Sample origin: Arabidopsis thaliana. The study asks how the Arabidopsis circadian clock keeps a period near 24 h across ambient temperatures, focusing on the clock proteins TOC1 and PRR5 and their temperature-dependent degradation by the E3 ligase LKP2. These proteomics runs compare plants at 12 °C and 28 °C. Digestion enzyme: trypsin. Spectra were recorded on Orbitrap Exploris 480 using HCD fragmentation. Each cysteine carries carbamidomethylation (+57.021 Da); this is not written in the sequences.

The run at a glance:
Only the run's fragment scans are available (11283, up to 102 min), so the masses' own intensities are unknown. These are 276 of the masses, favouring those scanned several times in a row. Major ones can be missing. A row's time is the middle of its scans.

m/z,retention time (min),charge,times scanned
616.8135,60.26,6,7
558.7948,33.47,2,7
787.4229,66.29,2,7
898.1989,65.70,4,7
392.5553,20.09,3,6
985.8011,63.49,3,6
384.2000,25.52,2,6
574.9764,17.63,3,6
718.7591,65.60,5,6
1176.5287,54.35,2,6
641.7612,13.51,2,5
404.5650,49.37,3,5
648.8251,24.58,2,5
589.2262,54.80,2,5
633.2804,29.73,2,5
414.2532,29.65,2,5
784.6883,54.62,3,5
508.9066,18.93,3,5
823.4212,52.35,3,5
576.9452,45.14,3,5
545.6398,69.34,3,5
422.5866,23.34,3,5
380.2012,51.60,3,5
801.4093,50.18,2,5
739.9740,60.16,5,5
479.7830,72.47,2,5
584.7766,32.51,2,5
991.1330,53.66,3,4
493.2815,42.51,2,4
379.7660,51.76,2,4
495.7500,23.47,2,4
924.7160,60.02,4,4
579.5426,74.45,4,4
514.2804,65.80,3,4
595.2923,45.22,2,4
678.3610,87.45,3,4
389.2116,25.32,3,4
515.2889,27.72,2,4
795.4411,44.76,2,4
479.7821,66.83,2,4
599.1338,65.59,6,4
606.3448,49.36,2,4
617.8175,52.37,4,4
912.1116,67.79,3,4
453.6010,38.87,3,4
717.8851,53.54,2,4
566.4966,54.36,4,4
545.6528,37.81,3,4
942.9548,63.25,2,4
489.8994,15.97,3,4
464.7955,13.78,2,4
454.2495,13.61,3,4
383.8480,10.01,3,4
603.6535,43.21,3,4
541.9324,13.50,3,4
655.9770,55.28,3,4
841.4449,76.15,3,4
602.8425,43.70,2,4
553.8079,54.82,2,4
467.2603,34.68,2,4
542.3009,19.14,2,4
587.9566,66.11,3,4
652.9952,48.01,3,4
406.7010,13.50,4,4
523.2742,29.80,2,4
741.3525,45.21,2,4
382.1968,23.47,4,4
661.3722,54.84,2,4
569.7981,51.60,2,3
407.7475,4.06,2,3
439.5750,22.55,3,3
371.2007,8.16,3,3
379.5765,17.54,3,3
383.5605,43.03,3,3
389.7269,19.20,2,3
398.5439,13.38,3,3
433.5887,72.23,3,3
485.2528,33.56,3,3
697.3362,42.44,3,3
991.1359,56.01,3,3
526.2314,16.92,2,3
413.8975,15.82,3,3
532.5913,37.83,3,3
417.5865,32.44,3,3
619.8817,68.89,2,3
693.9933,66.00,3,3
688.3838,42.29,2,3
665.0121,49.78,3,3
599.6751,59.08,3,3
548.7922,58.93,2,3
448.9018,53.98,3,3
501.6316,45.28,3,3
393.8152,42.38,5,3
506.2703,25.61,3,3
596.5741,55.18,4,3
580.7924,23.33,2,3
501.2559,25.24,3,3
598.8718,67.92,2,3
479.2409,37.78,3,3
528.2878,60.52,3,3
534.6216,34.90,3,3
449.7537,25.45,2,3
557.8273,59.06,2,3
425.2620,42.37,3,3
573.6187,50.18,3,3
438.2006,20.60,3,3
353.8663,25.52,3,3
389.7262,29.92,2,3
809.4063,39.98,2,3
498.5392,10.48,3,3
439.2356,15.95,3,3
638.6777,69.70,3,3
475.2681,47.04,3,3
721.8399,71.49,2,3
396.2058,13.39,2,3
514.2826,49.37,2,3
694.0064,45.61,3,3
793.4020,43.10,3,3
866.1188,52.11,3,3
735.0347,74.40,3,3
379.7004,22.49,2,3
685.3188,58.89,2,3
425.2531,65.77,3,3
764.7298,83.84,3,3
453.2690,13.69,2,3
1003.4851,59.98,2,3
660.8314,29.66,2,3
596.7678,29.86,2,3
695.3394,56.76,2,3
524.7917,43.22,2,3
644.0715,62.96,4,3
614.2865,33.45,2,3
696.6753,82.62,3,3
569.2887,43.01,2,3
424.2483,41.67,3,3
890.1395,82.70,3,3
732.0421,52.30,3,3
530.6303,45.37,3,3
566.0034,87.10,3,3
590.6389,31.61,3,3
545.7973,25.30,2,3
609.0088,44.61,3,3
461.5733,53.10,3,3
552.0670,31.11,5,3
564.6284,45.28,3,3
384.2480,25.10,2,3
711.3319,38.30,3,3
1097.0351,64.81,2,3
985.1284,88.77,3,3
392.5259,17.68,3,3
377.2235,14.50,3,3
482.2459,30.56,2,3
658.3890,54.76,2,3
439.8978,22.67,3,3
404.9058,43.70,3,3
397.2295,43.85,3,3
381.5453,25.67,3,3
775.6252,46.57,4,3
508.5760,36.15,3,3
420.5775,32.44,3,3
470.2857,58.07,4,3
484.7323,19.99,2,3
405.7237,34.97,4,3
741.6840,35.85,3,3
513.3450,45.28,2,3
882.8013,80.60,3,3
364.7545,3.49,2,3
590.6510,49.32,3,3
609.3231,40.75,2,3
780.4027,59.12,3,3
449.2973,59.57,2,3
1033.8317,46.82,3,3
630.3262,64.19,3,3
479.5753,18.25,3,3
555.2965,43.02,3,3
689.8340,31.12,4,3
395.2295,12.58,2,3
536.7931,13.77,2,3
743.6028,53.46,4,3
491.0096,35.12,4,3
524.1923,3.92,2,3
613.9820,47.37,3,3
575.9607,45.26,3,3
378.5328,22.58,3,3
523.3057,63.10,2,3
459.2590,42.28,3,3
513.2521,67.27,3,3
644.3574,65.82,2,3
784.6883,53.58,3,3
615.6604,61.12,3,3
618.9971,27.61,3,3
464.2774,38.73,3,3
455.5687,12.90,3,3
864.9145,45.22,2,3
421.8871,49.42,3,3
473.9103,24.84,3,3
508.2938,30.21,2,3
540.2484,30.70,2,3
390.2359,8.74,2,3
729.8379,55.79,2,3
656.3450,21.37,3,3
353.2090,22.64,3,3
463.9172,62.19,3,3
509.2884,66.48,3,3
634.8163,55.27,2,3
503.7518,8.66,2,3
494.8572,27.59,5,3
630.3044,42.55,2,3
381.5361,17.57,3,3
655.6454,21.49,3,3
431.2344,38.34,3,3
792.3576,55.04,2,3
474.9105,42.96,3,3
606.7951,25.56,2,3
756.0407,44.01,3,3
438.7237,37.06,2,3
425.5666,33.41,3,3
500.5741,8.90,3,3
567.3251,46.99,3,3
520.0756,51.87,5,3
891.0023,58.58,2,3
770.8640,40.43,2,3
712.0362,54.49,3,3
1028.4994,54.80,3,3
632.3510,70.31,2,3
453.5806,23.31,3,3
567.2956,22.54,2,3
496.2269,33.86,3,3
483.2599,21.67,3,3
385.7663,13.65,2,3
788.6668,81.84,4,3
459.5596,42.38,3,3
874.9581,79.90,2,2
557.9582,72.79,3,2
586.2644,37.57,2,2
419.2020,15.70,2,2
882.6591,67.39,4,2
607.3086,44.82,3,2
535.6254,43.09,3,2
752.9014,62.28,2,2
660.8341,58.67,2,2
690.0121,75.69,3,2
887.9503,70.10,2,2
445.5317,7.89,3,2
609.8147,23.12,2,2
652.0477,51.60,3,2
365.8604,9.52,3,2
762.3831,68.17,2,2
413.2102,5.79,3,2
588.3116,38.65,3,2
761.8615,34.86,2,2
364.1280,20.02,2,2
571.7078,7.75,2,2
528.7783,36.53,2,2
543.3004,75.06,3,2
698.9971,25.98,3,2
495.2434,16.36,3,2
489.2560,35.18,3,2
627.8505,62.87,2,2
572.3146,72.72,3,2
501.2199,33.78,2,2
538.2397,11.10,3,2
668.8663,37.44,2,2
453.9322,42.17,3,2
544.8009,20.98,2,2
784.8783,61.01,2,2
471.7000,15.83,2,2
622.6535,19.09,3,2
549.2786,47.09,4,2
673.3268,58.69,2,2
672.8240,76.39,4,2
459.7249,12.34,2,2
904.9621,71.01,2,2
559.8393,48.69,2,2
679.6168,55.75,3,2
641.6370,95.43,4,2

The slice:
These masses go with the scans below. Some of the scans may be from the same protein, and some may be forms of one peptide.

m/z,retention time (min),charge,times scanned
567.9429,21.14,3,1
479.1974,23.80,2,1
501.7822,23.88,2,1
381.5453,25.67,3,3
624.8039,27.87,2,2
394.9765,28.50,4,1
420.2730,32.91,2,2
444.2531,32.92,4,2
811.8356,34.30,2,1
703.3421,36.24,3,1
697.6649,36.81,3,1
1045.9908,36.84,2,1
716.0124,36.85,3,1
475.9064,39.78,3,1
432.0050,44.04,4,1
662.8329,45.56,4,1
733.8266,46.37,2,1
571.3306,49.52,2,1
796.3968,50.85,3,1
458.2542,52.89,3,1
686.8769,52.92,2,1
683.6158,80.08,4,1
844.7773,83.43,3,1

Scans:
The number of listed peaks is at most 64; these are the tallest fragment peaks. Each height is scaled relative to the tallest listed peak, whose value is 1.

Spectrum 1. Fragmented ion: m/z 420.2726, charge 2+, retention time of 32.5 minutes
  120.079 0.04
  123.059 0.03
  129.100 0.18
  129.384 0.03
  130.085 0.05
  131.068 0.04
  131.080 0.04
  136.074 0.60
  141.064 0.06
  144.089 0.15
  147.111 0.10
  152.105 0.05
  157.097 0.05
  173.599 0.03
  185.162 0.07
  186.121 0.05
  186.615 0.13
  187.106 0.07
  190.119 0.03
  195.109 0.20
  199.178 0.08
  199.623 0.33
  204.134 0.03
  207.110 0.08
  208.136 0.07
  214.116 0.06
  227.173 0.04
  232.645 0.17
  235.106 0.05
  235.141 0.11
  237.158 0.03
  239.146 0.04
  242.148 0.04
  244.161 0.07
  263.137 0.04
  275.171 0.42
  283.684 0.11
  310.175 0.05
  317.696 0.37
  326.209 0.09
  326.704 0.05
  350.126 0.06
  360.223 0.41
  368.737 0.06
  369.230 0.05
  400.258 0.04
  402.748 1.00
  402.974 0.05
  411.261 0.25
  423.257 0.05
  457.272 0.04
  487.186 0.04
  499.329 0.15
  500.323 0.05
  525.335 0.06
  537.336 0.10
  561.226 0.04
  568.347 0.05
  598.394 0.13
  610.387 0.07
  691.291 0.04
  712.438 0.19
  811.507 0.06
Sequences that fit: no confident match

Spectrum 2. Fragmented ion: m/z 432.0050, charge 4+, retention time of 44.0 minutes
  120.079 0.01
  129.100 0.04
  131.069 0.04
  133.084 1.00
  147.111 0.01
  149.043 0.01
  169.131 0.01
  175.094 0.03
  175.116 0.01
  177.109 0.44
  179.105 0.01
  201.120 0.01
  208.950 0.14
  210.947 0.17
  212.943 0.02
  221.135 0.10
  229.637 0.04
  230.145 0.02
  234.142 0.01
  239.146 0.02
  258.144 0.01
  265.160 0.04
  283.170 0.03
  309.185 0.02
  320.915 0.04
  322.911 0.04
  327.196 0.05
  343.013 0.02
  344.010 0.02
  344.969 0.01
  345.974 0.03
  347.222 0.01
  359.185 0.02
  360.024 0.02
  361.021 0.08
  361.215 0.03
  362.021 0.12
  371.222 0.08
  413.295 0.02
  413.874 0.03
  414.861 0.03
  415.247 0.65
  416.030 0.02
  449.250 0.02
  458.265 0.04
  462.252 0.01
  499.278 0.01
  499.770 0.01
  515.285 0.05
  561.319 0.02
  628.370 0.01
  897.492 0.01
Sequences that fit:
1. TKEPKVDVVTLGPSVR - 0.90
Peaks accounted for: {"y1+": 175.116, "y4++": 229.637, "b2+": 230.145, "y5++": 258.144, "b3+": 359.185, "y3+": 361.215, "b8++": 449.250, "y4+": 458.265, "y14+++": 499.278, "y5+": 515.285, "y6+": 628.370, "b8+": 897.492}

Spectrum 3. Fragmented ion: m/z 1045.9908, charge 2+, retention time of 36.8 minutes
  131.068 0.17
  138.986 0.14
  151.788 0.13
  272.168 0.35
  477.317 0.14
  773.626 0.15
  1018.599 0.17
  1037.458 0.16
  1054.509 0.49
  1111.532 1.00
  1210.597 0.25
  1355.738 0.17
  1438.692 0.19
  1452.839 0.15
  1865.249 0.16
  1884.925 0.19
Sequences that fit:
1. TSTEYANNVGPSQQDNLPR - 0.90
Peaks accounted for: {"y2+": 272.168, "y9+": 1054.509, "y10+": 1111.532, "y11+": 1210.597, "y13+": 1438.692}

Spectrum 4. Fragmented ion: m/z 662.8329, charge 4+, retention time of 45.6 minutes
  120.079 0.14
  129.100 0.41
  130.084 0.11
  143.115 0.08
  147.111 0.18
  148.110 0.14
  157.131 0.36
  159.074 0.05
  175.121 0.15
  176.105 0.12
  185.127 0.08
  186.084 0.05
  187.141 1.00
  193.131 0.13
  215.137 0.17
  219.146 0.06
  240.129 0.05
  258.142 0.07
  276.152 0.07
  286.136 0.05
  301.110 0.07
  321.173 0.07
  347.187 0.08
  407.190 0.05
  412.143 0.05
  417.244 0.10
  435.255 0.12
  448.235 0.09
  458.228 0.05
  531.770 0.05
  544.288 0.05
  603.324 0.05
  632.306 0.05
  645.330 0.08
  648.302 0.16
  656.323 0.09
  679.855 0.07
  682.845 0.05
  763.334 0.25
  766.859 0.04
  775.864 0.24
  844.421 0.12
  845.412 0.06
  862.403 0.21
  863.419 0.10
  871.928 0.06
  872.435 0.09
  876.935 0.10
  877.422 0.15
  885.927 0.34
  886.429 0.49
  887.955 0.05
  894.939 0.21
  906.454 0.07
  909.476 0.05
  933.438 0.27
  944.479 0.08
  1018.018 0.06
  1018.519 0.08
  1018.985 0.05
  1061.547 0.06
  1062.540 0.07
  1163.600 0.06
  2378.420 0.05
Sequences that fit:
1. ALEDGQFVTSNQPIRGTVNYHSSK - 0.90
Peaks accounted for: {"immonium F": 120.079, "y1-H2O+": 129.100, "y1-NH3+": 130.084, "y1+": 147.111, "a2+": 157.131, "b2+": 185.127, "int. GTV": 258.142, "int. DGQ": 301.110, "y3+": 321.173, "y4+": 458.228, "y12++": 679.855, "y15++": 844.421, "y16-H2O++": 885.927, "y16-NH3++": 886.429, "y16++": 894.939, "y17++": 944.479, "y18++": 1018.018, "y18++ 13C": 1018.519}

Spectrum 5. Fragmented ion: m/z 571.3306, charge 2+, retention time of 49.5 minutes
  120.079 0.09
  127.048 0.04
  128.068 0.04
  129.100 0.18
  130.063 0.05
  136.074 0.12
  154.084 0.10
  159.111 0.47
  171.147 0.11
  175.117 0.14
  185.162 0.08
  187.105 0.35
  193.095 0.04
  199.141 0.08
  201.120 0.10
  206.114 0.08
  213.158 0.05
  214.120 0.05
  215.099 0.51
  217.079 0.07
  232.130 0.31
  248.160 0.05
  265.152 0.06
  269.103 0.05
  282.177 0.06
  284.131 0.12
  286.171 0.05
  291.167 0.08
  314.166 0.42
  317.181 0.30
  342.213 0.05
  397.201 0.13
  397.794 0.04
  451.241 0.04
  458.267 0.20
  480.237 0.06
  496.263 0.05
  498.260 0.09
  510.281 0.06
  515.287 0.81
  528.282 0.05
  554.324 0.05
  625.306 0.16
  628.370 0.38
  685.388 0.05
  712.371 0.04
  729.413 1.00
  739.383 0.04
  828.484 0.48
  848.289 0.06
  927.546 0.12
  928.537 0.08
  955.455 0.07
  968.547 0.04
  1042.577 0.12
Relative to scan 2, this peptide measures about 583.34 Da lighter. Recurring here: scan 2's y1+, y4+, y5+ and y6+.
Sequences that fit:
1. VDVVTLGPSVR - 0.99
Peaks accounted for: {"int. VV-CO": 171.147, "y1+": 175.117, "a2+": 187.105, "int. VV": 199.141, "int. VT": 201.120, "b2+": 215.099, "a3+": 286.171, "b3+": 314.166, "y4+": 458.267, "b5-H2O+": 496.263, "y5-NH3+": 498.260, "y5+": 515.287, "y6+": 628.370, "y7+": 729.413, "y8+": 828.484, "y9+": 927.546, "y10+": 1042.577}

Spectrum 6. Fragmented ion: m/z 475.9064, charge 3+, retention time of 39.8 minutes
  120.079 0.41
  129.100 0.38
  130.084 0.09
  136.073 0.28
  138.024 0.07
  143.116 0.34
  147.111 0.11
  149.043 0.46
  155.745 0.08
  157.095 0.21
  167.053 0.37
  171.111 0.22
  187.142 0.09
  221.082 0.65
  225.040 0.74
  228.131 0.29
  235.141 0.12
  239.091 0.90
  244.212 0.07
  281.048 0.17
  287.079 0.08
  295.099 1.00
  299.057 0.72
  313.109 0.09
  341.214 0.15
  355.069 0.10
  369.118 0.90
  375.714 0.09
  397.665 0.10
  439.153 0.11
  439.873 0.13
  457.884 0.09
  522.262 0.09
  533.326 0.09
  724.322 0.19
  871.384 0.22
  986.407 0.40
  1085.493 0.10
Sequences that fit:
1. IGVAVDFSDCSKK - 0.99
Peaks accounted for: {"immonium F": 120.079, "y1-H2O+": 129.100, "y1-NH3+": 130.084, "a2+": 143.116, "y1+": 147.111, "b2+": 171.111, "int. GVA": 228.131, "b4+": 341.214, "y4+": 522.262, "y6+": 724.322, "y7+": 871.384, "y8+": 986.407}

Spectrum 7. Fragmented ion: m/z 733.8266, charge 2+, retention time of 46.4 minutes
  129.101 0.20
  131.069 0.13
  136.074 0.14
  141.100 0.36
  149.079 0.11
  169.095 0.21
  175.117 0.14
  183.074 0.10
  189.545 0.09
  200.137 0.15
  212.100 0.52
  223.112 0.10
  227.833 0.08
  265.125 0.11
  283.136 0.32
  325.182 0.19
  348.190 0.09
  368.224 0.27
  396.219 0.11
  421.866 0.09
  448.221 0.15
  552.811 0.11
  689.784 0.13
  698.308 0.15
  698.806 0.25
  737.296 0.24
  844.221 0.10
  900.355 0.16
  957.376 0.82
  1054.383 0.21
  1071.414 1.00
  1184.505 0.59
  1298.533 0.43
Sequences that fit:
1. APNLNGYCESWR - 0.99
Peaks accounted for: {"immonium Y": 136.074, "a2+": 141.100, "b2+": 169.095, "y1+": 175.117, "int. PN": 212.100, "b3-H2O+": 265.125, "b3+": 283.136, "int. PNL": 325.182, "a4+": 368.224, "b4+": 396.219, "y3+": 448.221, "y11-NH3++": 689.784, "y11++": 698.308, "y11++ 13C": 698.806, "y5+": 737.296, "y6+": 900.355, "y7+": 957.376, "y8-NH3+": 1054.383, "y8+": 1071.414, "y9+": 1184.505, "y10+": 1298.533}

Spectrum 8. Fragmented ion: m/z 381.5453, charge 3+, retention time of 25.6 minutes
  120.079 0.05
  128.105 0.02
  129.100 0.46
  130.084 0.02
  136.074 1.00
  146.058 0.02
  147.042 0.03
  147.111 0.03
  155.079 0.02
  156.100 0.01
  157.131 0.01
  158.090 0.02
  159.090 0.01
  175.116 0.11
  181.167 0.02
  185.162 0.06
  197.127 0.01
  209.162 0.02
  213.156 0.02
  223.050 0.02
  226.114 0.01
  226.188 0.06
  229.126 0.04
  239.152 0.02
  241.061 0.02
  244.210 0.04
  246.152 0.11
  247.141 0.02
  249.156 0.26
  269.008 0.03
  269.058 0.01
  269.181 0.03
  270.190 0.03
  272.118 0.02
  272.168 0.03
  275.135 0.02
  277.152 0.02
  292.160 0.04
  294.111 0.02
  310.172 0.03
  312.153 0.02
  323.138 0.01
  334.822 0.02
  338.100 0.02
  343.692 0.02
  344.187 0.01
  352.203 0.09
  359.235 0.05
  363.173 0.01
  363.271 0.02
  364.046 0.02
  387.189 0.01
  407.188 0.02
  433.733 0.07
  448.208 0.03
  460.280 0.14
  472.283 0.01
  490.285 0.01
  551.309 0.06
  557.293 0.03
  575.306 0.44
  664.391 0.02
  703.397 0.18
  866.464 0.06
Sequences that fit:
1. YIYKDTIAR - 0.99
Peaks accounted for: {"immonium Y": 136.074, "y1-NH3+": 158.090, "y1+": 175.116, "y2-NH3+": 229.126, "y2+": 246.152, "a2+": 249.156, "b2+": 277.152, "int. YK": 292.160, "y6-NH3++": 343.692, "y6++": 352.203, "y3+": 359.235, "int. YKD": 407.188, "y7++": 433.733, "y4+": 460.280, "y5-H2O+": 557.293, "y5+": 575.306, "y6+": 703.397, "y7+": 866.464}

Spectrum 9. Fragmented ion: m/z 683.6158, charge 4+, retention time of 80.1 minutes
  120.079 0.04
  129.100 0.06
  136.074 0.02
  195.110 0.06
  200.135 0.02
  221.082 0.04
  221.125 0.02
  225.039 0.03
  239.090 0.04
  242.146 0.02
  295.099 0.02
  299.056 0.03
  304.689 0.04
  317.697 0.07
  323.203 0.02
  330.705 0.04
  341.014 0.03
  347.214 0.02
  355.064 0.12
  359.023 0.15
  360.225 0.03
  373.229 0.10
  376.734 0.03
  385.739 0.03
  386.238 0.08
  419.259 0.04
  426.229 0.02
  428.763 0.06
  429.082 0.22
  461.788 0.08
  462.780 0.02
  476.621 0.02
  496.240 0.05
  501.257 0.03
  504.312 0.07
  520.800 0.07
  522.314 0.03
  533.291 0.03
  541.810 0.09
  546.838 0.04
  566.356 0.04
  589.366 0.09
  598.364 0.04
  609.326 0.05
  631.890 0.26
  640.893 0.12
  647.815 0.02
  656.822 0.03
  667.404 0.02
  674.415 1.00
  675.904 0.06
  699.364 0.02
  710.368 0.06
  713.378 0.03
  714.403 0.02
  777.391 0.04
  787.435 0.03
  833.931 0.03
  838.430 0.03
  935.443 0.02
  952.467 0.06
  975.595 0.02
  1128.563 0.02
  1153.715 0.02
Sequences that fit:
1. AKETAPCKEIPSLQLINQTLSYAR - 0.90
Peaks accounted for: {"immonium Y": 136.074, "b2+": 200.135, "y4+": 496.240, "b5+": 501.257, "y5+": 609.326, "b12-H2O++": 647.815, "b12++": 656.822, "y6+": 710.368, "b14++": 777.391, "b15++": 833.931, "y7+": 838.430, "y8-NH3+": 935.443, "y8+": 952.467, "b10+": 1128.563}

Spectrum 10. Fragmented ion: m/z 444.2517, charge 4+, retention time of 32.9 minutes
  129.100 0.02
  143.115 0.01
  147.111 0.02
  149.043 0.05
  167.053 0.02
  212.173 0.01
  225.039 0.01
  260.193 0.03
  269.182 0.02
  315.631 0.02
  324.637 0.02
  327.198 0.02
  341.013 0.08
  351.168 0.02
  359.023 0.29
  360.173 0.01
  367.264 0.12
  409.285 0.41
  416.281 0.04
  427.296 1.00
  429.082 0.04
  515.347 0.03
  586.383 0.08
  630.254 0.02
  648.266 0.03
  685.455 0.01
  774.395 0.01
Sequences that fit: no reliable match

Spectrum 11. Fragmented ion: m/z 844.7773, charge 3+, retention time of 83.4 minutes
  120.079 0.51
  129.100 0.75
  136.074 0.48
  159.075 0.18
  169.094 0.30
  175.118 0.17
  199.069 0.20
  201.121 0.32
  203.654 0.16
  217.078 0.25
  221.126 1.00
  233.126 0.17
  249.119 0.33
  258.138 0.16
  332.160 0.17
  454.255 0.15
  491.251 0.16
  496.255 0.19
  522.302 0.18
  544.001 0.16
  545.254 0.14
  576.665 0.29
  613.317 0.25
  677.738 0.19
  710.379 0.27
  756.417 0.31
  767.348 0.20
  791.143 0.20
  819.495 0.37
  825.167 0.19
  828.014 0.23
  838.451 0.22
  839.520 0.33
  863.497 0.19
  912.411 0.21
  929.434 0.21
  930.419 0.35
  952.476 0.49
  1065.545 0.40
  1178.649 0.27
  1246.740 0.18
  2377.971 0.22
Against scan 9, this peptide measures about 199.12 Da lighter. Recurring here: scan 9's y6+ and y8+. Moved by the same mass: that scan's b10+ to 929.434 (b8+ here).
Sequences that fit:
1. ETAPCKEIPSLQLINQTLSYAR - 0.90
Peaks accounted for: {"immonium Y": 136.074, "y1+": 175.118, "y4+": 496.255, "y6+": 710.379, "b8-NH3+": 912.411, "b8+": 929.434, "y8+": 952.476, "y10+": 1178.649}

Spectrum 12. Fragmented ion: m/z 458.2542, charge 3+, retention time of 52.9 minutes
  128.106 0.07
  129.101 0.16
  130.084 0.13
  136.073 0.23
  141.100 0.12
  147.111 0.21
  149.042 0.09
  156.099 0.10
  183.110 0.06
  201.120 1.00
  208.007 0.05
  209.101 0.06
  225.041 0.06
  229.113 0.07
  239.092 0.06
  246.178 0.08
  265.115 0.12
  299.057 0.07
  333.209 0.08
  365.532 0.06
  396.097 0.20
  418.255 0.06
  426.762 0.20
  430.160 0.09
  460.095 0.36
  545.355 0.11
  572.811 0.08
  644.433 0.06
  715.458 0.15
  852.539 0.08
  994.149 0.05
Sequences that fit:
1. DIYEHAVVLSVK - 0.99
Peaks accounted for: {"y1-H2O+": 129.101, "y1-NH3+": 130.084, "immonium Y": 136.073, "y1+": 147.111, "a2+": 201.120, "int. HA": 209.101, "b2+": 229.113, "y2+": 246.178, "y3+": 333.209, "y8-NH3++": 418.255, "y8++": 426.762, "y5+": 545.355, "y10++": 572.811, "y6+": 644.433, "y7+": 715.458}

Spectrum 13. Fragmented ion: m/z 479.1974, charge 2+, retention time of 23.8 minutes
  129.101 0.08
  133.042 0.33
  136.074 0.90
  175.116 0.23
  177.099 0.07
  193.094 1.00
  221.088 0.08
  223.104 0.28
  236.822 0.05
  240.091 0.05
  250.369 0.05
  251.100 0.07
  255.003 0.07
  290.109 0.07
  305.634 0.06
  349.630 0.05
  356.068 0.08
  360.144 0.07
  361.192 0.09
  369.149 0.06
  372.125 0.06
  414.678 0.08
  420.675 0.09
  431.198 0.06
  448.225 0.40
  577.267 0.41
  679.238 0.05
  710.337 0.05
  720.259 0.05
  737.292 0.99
Compared with scan 7, this peptide measures about 509.26 Da lighter. Recurring here: that scan's y1+, y3+ and y5+.
Sequences that fit:
1. GYCESWR - 0.99
Peaks accounted for: {"immonium C(cam)": 133.042, "immonium Y": 136.074, "y1+": 175.116, "a2+": 193.094, "b2+": 221.088, "y5-H2O++": 360.144, "y2+": 361.192, "y5++": 369.149, "y3-NH3+": 431.198, "y3+": 448.225, "y4+": 577.267, "y5-NH3+": 720.259, "y5+": 737.292}

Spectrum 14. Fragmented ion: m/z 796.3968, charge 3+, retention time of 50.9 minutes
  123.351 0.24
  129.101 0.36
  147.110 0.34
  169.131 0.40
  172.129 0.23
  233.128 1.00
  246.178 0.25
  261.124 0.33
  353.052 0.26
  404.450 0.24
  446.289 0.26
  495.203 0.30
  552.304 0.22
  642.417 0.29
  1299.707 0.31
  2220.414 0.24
Sequences that fit:
1. M(+15.99)IM(+15.99)GSVSNHVVNNVACPVTVVK - 0.90
Peaks accounted for: {"y1-H2O+": 129.101, "y1+": 147.110, "a2+": 233.128, "y2+": 246.178, "b2+": 261.124, "y4+": 446.289, "b9++": 495.203, "y6+": 642.417, "y12+": 1299.707}

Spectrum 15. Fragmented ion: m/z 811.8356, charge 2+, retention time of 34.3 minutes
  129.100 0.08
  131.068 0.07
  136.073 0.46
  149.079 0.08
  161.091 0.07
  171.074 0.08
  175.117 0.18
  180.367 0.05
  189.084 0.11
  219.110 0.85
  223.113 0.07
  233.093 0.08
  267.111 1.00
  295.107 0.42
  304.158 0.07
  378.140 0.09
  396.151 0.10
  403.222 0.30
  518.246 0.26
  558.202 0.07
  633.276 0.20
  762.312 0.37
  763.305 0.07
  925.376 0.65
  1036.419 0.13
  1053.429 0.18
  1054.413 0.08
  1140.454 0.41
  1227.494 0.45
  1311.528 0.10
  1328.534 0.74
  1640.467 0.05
Sequences that fit:
1. YMTSSQYEDDVER - 0.99
Peaks accounted for: {"immonium Y": 136.073, "int. TS-CO": 161.091, "int. TS-H2O": 171.074, "y1+": 175.117, "int. TS": 189.084, "int. MT": 233.093, "a2+": 267.111, "b2+": 295.107, "y2+": 304.158, "b3-H2O+": 378.140, "b3+": 396.151, "y3+": 403.222, "y4+": 518.246, "y5+": 633.276, "y6+": 762.312, "y7+": 925.376, "y8-NH3+": 1036.419, "y8+": 1053.429, "y9+": 1140.454, "y10+": 1227.494, "y11-NH3+": 1311.528, "y11+": 1328.534}

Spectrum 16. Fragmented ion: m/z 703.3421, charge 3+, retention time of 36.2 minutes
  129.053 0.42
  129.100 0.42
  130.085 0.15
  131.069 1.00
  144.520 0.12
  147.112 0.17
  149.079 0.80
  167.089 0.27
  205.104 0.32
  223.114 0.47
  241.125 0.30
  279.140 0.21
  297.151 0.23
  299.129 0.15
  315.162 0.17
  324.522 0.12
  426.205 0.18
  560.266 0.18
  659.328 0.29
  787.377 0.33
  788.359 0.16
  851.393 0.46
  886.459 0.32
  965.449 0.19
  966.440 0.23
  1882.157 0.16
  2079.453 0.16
Sequences that fit:
1. STNKEVQVEQNPNSMFQK - 0.90
Peaks accounted for: {"y1-H2O+": 129.100, "y1-NH3+": 130.085, "y1+": 147.112, "y7++": 426.205, "b5+": 560.266, "b6+": 659.328, "b7+": 787.377, "y7+": 851.393, "b8+": 886.459, "y8+": 965.449}

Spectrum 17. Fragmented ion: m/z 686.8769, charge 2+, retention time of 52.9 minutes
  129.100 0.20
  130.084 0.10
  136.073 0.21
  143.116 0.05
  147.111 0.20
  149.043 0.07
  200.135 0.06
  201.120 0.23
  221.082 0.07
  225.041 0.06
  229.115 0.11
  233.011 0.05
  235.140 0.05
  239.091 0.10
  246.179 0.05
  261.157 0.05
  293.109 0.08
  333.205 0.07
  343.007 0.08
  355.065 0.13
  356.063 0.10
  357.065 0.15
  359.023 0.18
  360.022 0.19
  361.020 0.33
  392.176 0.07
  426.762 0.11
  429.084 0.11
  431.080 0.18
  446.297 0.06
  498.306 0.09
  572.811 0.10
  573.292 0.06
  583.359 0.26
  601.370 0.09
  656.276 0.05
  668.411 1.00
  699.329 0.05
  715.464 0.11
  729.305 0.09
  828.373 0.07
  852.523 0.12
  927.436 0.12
Same neutral mass as scan 12, at another charge and at about the same time. The peaks in common include scan 12's b2+, y1+, y2+, y3+, y7+, y8++ and y10++.
Sequences that fit:
1. DIYEHAVVLSVK - 0.99
Peaks accounted for: {"y1-H2O+": 129.100, "y1-NH3+": 130.084, "immonium Y": 136.073, "y1+": 147.111, "a2+": 201.120, "b2+": 229.115, "y2+": 246.179, "y3+": 333.205, "b3+": 392.176, "y8++": 426.762, "y4+": 446.297, "y10++": 572.811, "y7+": 715.464, "b6+": 729.305, "b7+": 828.373, "y8+": 852.523, "b8+": 927.436}

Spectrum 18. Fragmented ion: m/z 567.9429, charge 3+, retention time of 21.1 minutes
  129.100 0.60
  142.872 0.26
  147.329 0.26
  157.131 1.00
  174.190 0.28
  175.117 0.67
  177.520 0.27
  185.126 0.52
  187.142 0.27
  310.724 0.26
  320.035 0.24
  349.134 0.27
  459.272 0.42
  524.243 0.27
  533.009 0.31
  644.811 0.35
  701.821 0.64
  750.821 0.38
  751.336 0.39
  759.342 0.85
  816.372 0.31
Sequences that fit:
1. ALDNLQTENEDQRR - 0.90
Peaks accounted for: {"a2+": 157.131, "y1+": 175.117, "b2+": 185.126, "y3+": 459.272, "y8++": 524.243, "y10++": 644.811, "y11++": 701.821, "y12-NH3++": 750.821, "y12++": 759.342}

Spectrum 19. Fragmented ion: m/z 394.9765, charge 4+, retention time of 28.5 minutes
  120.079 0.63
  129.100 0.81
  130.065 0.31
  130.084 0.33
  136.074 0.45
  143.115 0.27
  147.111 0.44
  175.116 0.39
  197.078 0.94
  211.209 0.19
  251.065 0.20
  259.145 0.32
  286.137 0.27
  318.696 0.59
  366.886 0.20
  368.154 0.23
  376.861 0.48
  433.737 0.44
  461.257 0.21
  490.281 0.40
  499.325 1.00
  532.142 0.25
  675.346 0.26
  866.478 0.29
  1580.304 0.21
Sequences that fit:
1. VADAQIITEHPVKR - 0.90
Peaks accounted for: {"a2+": 143.115, "y1+": 175.116, "b3+": 286.137, "y5++": 318.696, "int. TEH": 368.154, "y7++": 433.737, "y8++": 490.281, "y4+": 499.325, "y7+": 866.478}

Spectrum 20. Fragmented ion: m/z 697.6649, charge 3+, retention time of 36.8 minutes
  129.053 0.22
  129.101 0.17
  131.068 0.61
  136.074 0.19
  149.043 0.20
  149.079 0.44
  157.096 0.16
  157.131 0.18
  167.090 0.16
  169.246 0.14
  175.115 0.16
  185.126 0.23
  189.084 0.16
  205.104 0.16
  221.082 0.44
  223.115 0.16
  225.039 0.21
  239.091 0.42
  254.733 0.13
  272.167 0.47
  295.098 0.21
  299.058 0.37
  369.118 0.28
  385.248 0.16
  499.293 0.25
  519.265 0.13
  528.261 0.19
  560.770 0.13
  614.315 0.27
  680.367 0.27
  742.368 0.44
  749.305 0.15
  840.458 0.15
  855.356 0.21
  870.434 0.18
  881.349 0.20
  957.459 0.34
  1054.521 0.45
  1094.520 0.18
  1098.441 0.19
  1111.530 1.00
The same neutral mass as scan 3, at another charge and at about the same time. The peaks in common include that scan's y2+, y9+ and y10+.
Sequences that fit:
1. TSTEYANNVGPSQQDNLPR - 0.99
Peaks accounted for: {"immonium Y": 136.074, "y1+": 175.115, "b2+": 189.084, "y2+": 272.167, "y3+": 385.248, "y4+": 499.293, "y5+": 614.315, "y6+": 742.368, "b7-H2O+": 749.305, "y7+": 870.434, "b8+": 881.349, "y8+": 957.459, "y9+": 1054.521, "y10+": 1111.530}

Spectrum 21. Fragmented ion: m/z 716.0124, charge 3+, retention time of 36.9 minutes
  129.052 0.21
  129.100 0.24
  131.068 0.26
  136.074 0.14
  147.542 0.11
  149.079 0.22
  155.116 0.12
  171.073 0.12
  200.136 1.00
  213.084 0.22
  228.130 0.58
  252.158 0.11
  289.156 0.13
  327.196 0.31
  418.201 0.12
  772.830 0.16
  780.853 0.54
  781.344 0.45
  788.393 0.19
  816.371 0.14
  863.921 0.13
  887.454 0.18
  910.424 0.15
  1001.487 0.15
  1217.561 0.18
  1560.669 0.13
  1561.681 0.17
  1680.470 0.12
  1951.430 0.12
Sequences that fit:
1. NLVTSAPDMSENVNQKENR - 0.90
Peaks accounted for: {"a2+": 200.136, "int. PD": 213.084, "b2+": 228.130, "y2+": 289.156, "b3+": 327.196, "y3+": 418.201, "y13++": 780.853, "y6+": 788.393, "y14++": 816.371, "y7+": 887.454, "y16++": 910.424, "y8+": 1001.487, "y10+": 1217.561, "y13+": 1560.669, "y13+ 13C": 1561.681}

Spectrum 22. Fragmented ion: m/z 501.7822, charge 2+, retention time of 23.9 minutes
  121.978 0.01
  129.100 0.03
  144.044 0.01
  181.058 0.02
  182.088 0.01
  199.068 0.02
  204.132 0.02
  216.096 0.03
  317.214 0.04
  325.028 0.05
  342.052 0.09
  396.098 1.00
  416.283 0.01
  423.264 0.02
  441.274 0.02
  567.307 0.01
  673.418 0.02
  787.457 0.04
Sequences that fit:
1. SQNSGLVLGK - 0.90
Peaks accounted for: {"y1-H2O+": 129.100, "b2-NH3+": 199.068, "y2+": 204.132, "b2+": 216.096, "y3+": 317.214, "y4+": 416.283, "y7+": 673.418, "y8+": 787.457}

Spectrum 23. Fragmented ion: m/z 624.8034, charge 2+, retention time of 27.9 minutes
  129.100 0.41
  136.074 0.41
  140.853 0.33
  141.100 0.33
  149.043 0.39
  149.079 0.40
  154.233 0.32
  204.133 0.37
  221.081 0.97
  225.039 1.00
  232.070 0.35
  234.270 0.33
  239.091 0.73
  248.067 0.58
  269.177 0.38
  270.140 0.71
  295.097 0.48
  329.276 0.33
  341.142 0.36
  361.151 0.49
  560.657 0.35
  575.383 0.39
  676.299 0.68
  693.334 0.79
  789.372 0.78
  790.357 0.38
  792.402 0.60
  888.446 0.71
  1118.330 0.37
Sequences that fit:
1. SCIVLSGGGGEGR - 0.90
Peaks accounted for: {"b2+": 248.067, "b3+": 361.151, "y8+": 676.299, "y9+": 789.372, "y10+": 888.446}

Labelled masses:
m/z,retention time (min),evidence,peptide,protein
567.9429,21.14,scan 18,ALDNLQTENEDQRR,At3g13860
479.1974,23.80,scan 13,GYCESWR,Cellulose synthase (A0A7G2FHE6)
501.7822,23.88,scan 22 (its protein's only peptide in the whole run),SQNSGLVLGK,MAM1 (or a close relative) (rests on one peptide)
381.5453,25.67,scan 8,YIYKDTIAR,HHL1
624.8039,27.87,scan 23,SCIVLSGGGGEGR,STL2P
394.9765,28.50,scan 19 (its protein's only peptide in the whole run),VADAQIITEHPVKR,PFP-ALPHA2 (rests on one peptide)
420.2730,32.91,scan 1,unlabelled,-
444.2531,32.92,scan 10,unlabelled,-
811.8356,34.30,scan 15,YMTSSQYEDDVER,Cellulose synthase (A0A7G2FHE6)
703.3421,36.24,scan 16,STNKEVQVEQNPNSMFQK,MOS1
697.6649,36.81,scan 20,TSTEYANNVGPSQQDNLPR,MOS1
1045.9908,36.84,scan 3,TSTEYANNVGPSQQDNLPR,MOS1
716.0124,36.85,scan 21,NLVTSAPDMSENVNQKENR,MOS1
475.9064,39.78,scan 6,IGVAVDFSDCSKK,hypothetical protein (A0A384KJY5)
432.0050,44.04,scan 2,TKEPKVDVVTLGPSVR,RPS14A
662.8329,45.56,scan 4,ALEDGQFVTSNQPIRGTVNYHSSK,MOS1
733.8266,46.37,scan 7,APNLNGYCESWR,Cellulose synthase (A0A7G2FHE6)
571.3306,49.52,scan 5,VDVVTLGPSVR,RPS14A
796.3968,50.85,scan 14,M(+15.99)IM(+15.99)GSVSNHVVNNVACPVTVVK,hypothetical protein (A0A384KJY5)
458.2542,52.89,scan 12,DIYEHAVVLSVK,RPN12A
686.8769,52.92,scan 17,DIYEHAVVLSVK,RPN12A
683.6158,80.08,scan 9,AKETAPCKEIPSLQLINQTLSYAR,RPN12A
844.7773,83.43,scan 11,ETAPCKEIPSLQLINQTLSYAR,RPN12A

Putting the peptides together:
- Scans 2 and 5: 2 peptides of Small ribosomal subunit protein uS11z (RPS14A, Q9SIH0). These scans cover residues 6-21 of its 150 residues.
- Scans 3, 4, 16, 20 and 21: 4 peptides of Protein MODIFIER OF SNC1 1 (MOS1, Q9SB63). These scans cover residues 764-782, 1030-1048, 1100-1123 and 1286-1303 of its 1412 residues.
- Scans 6 and 14: 2 peptides of hypothetical protein (At3g17020, A0A384KJY5). These scans cover residues 9-21 and 139-160 of its 163 residues.
- Scans 7, 13 and 15: 3 peptides of Cellulose synthase (AT9943_LOCUS21233, A0A7G2FHE6). These scans cover residues 49-60 and 85-97 of its 1409 residues.
- Scans 9, 11, 12 and 17: 3 peptides of 26S proteasome non-ATPase regulatory subunit 8 homolog A (RPN12A, Q9SGW3). These scans cover residues 63-74 and 238-261 of its 267 residues.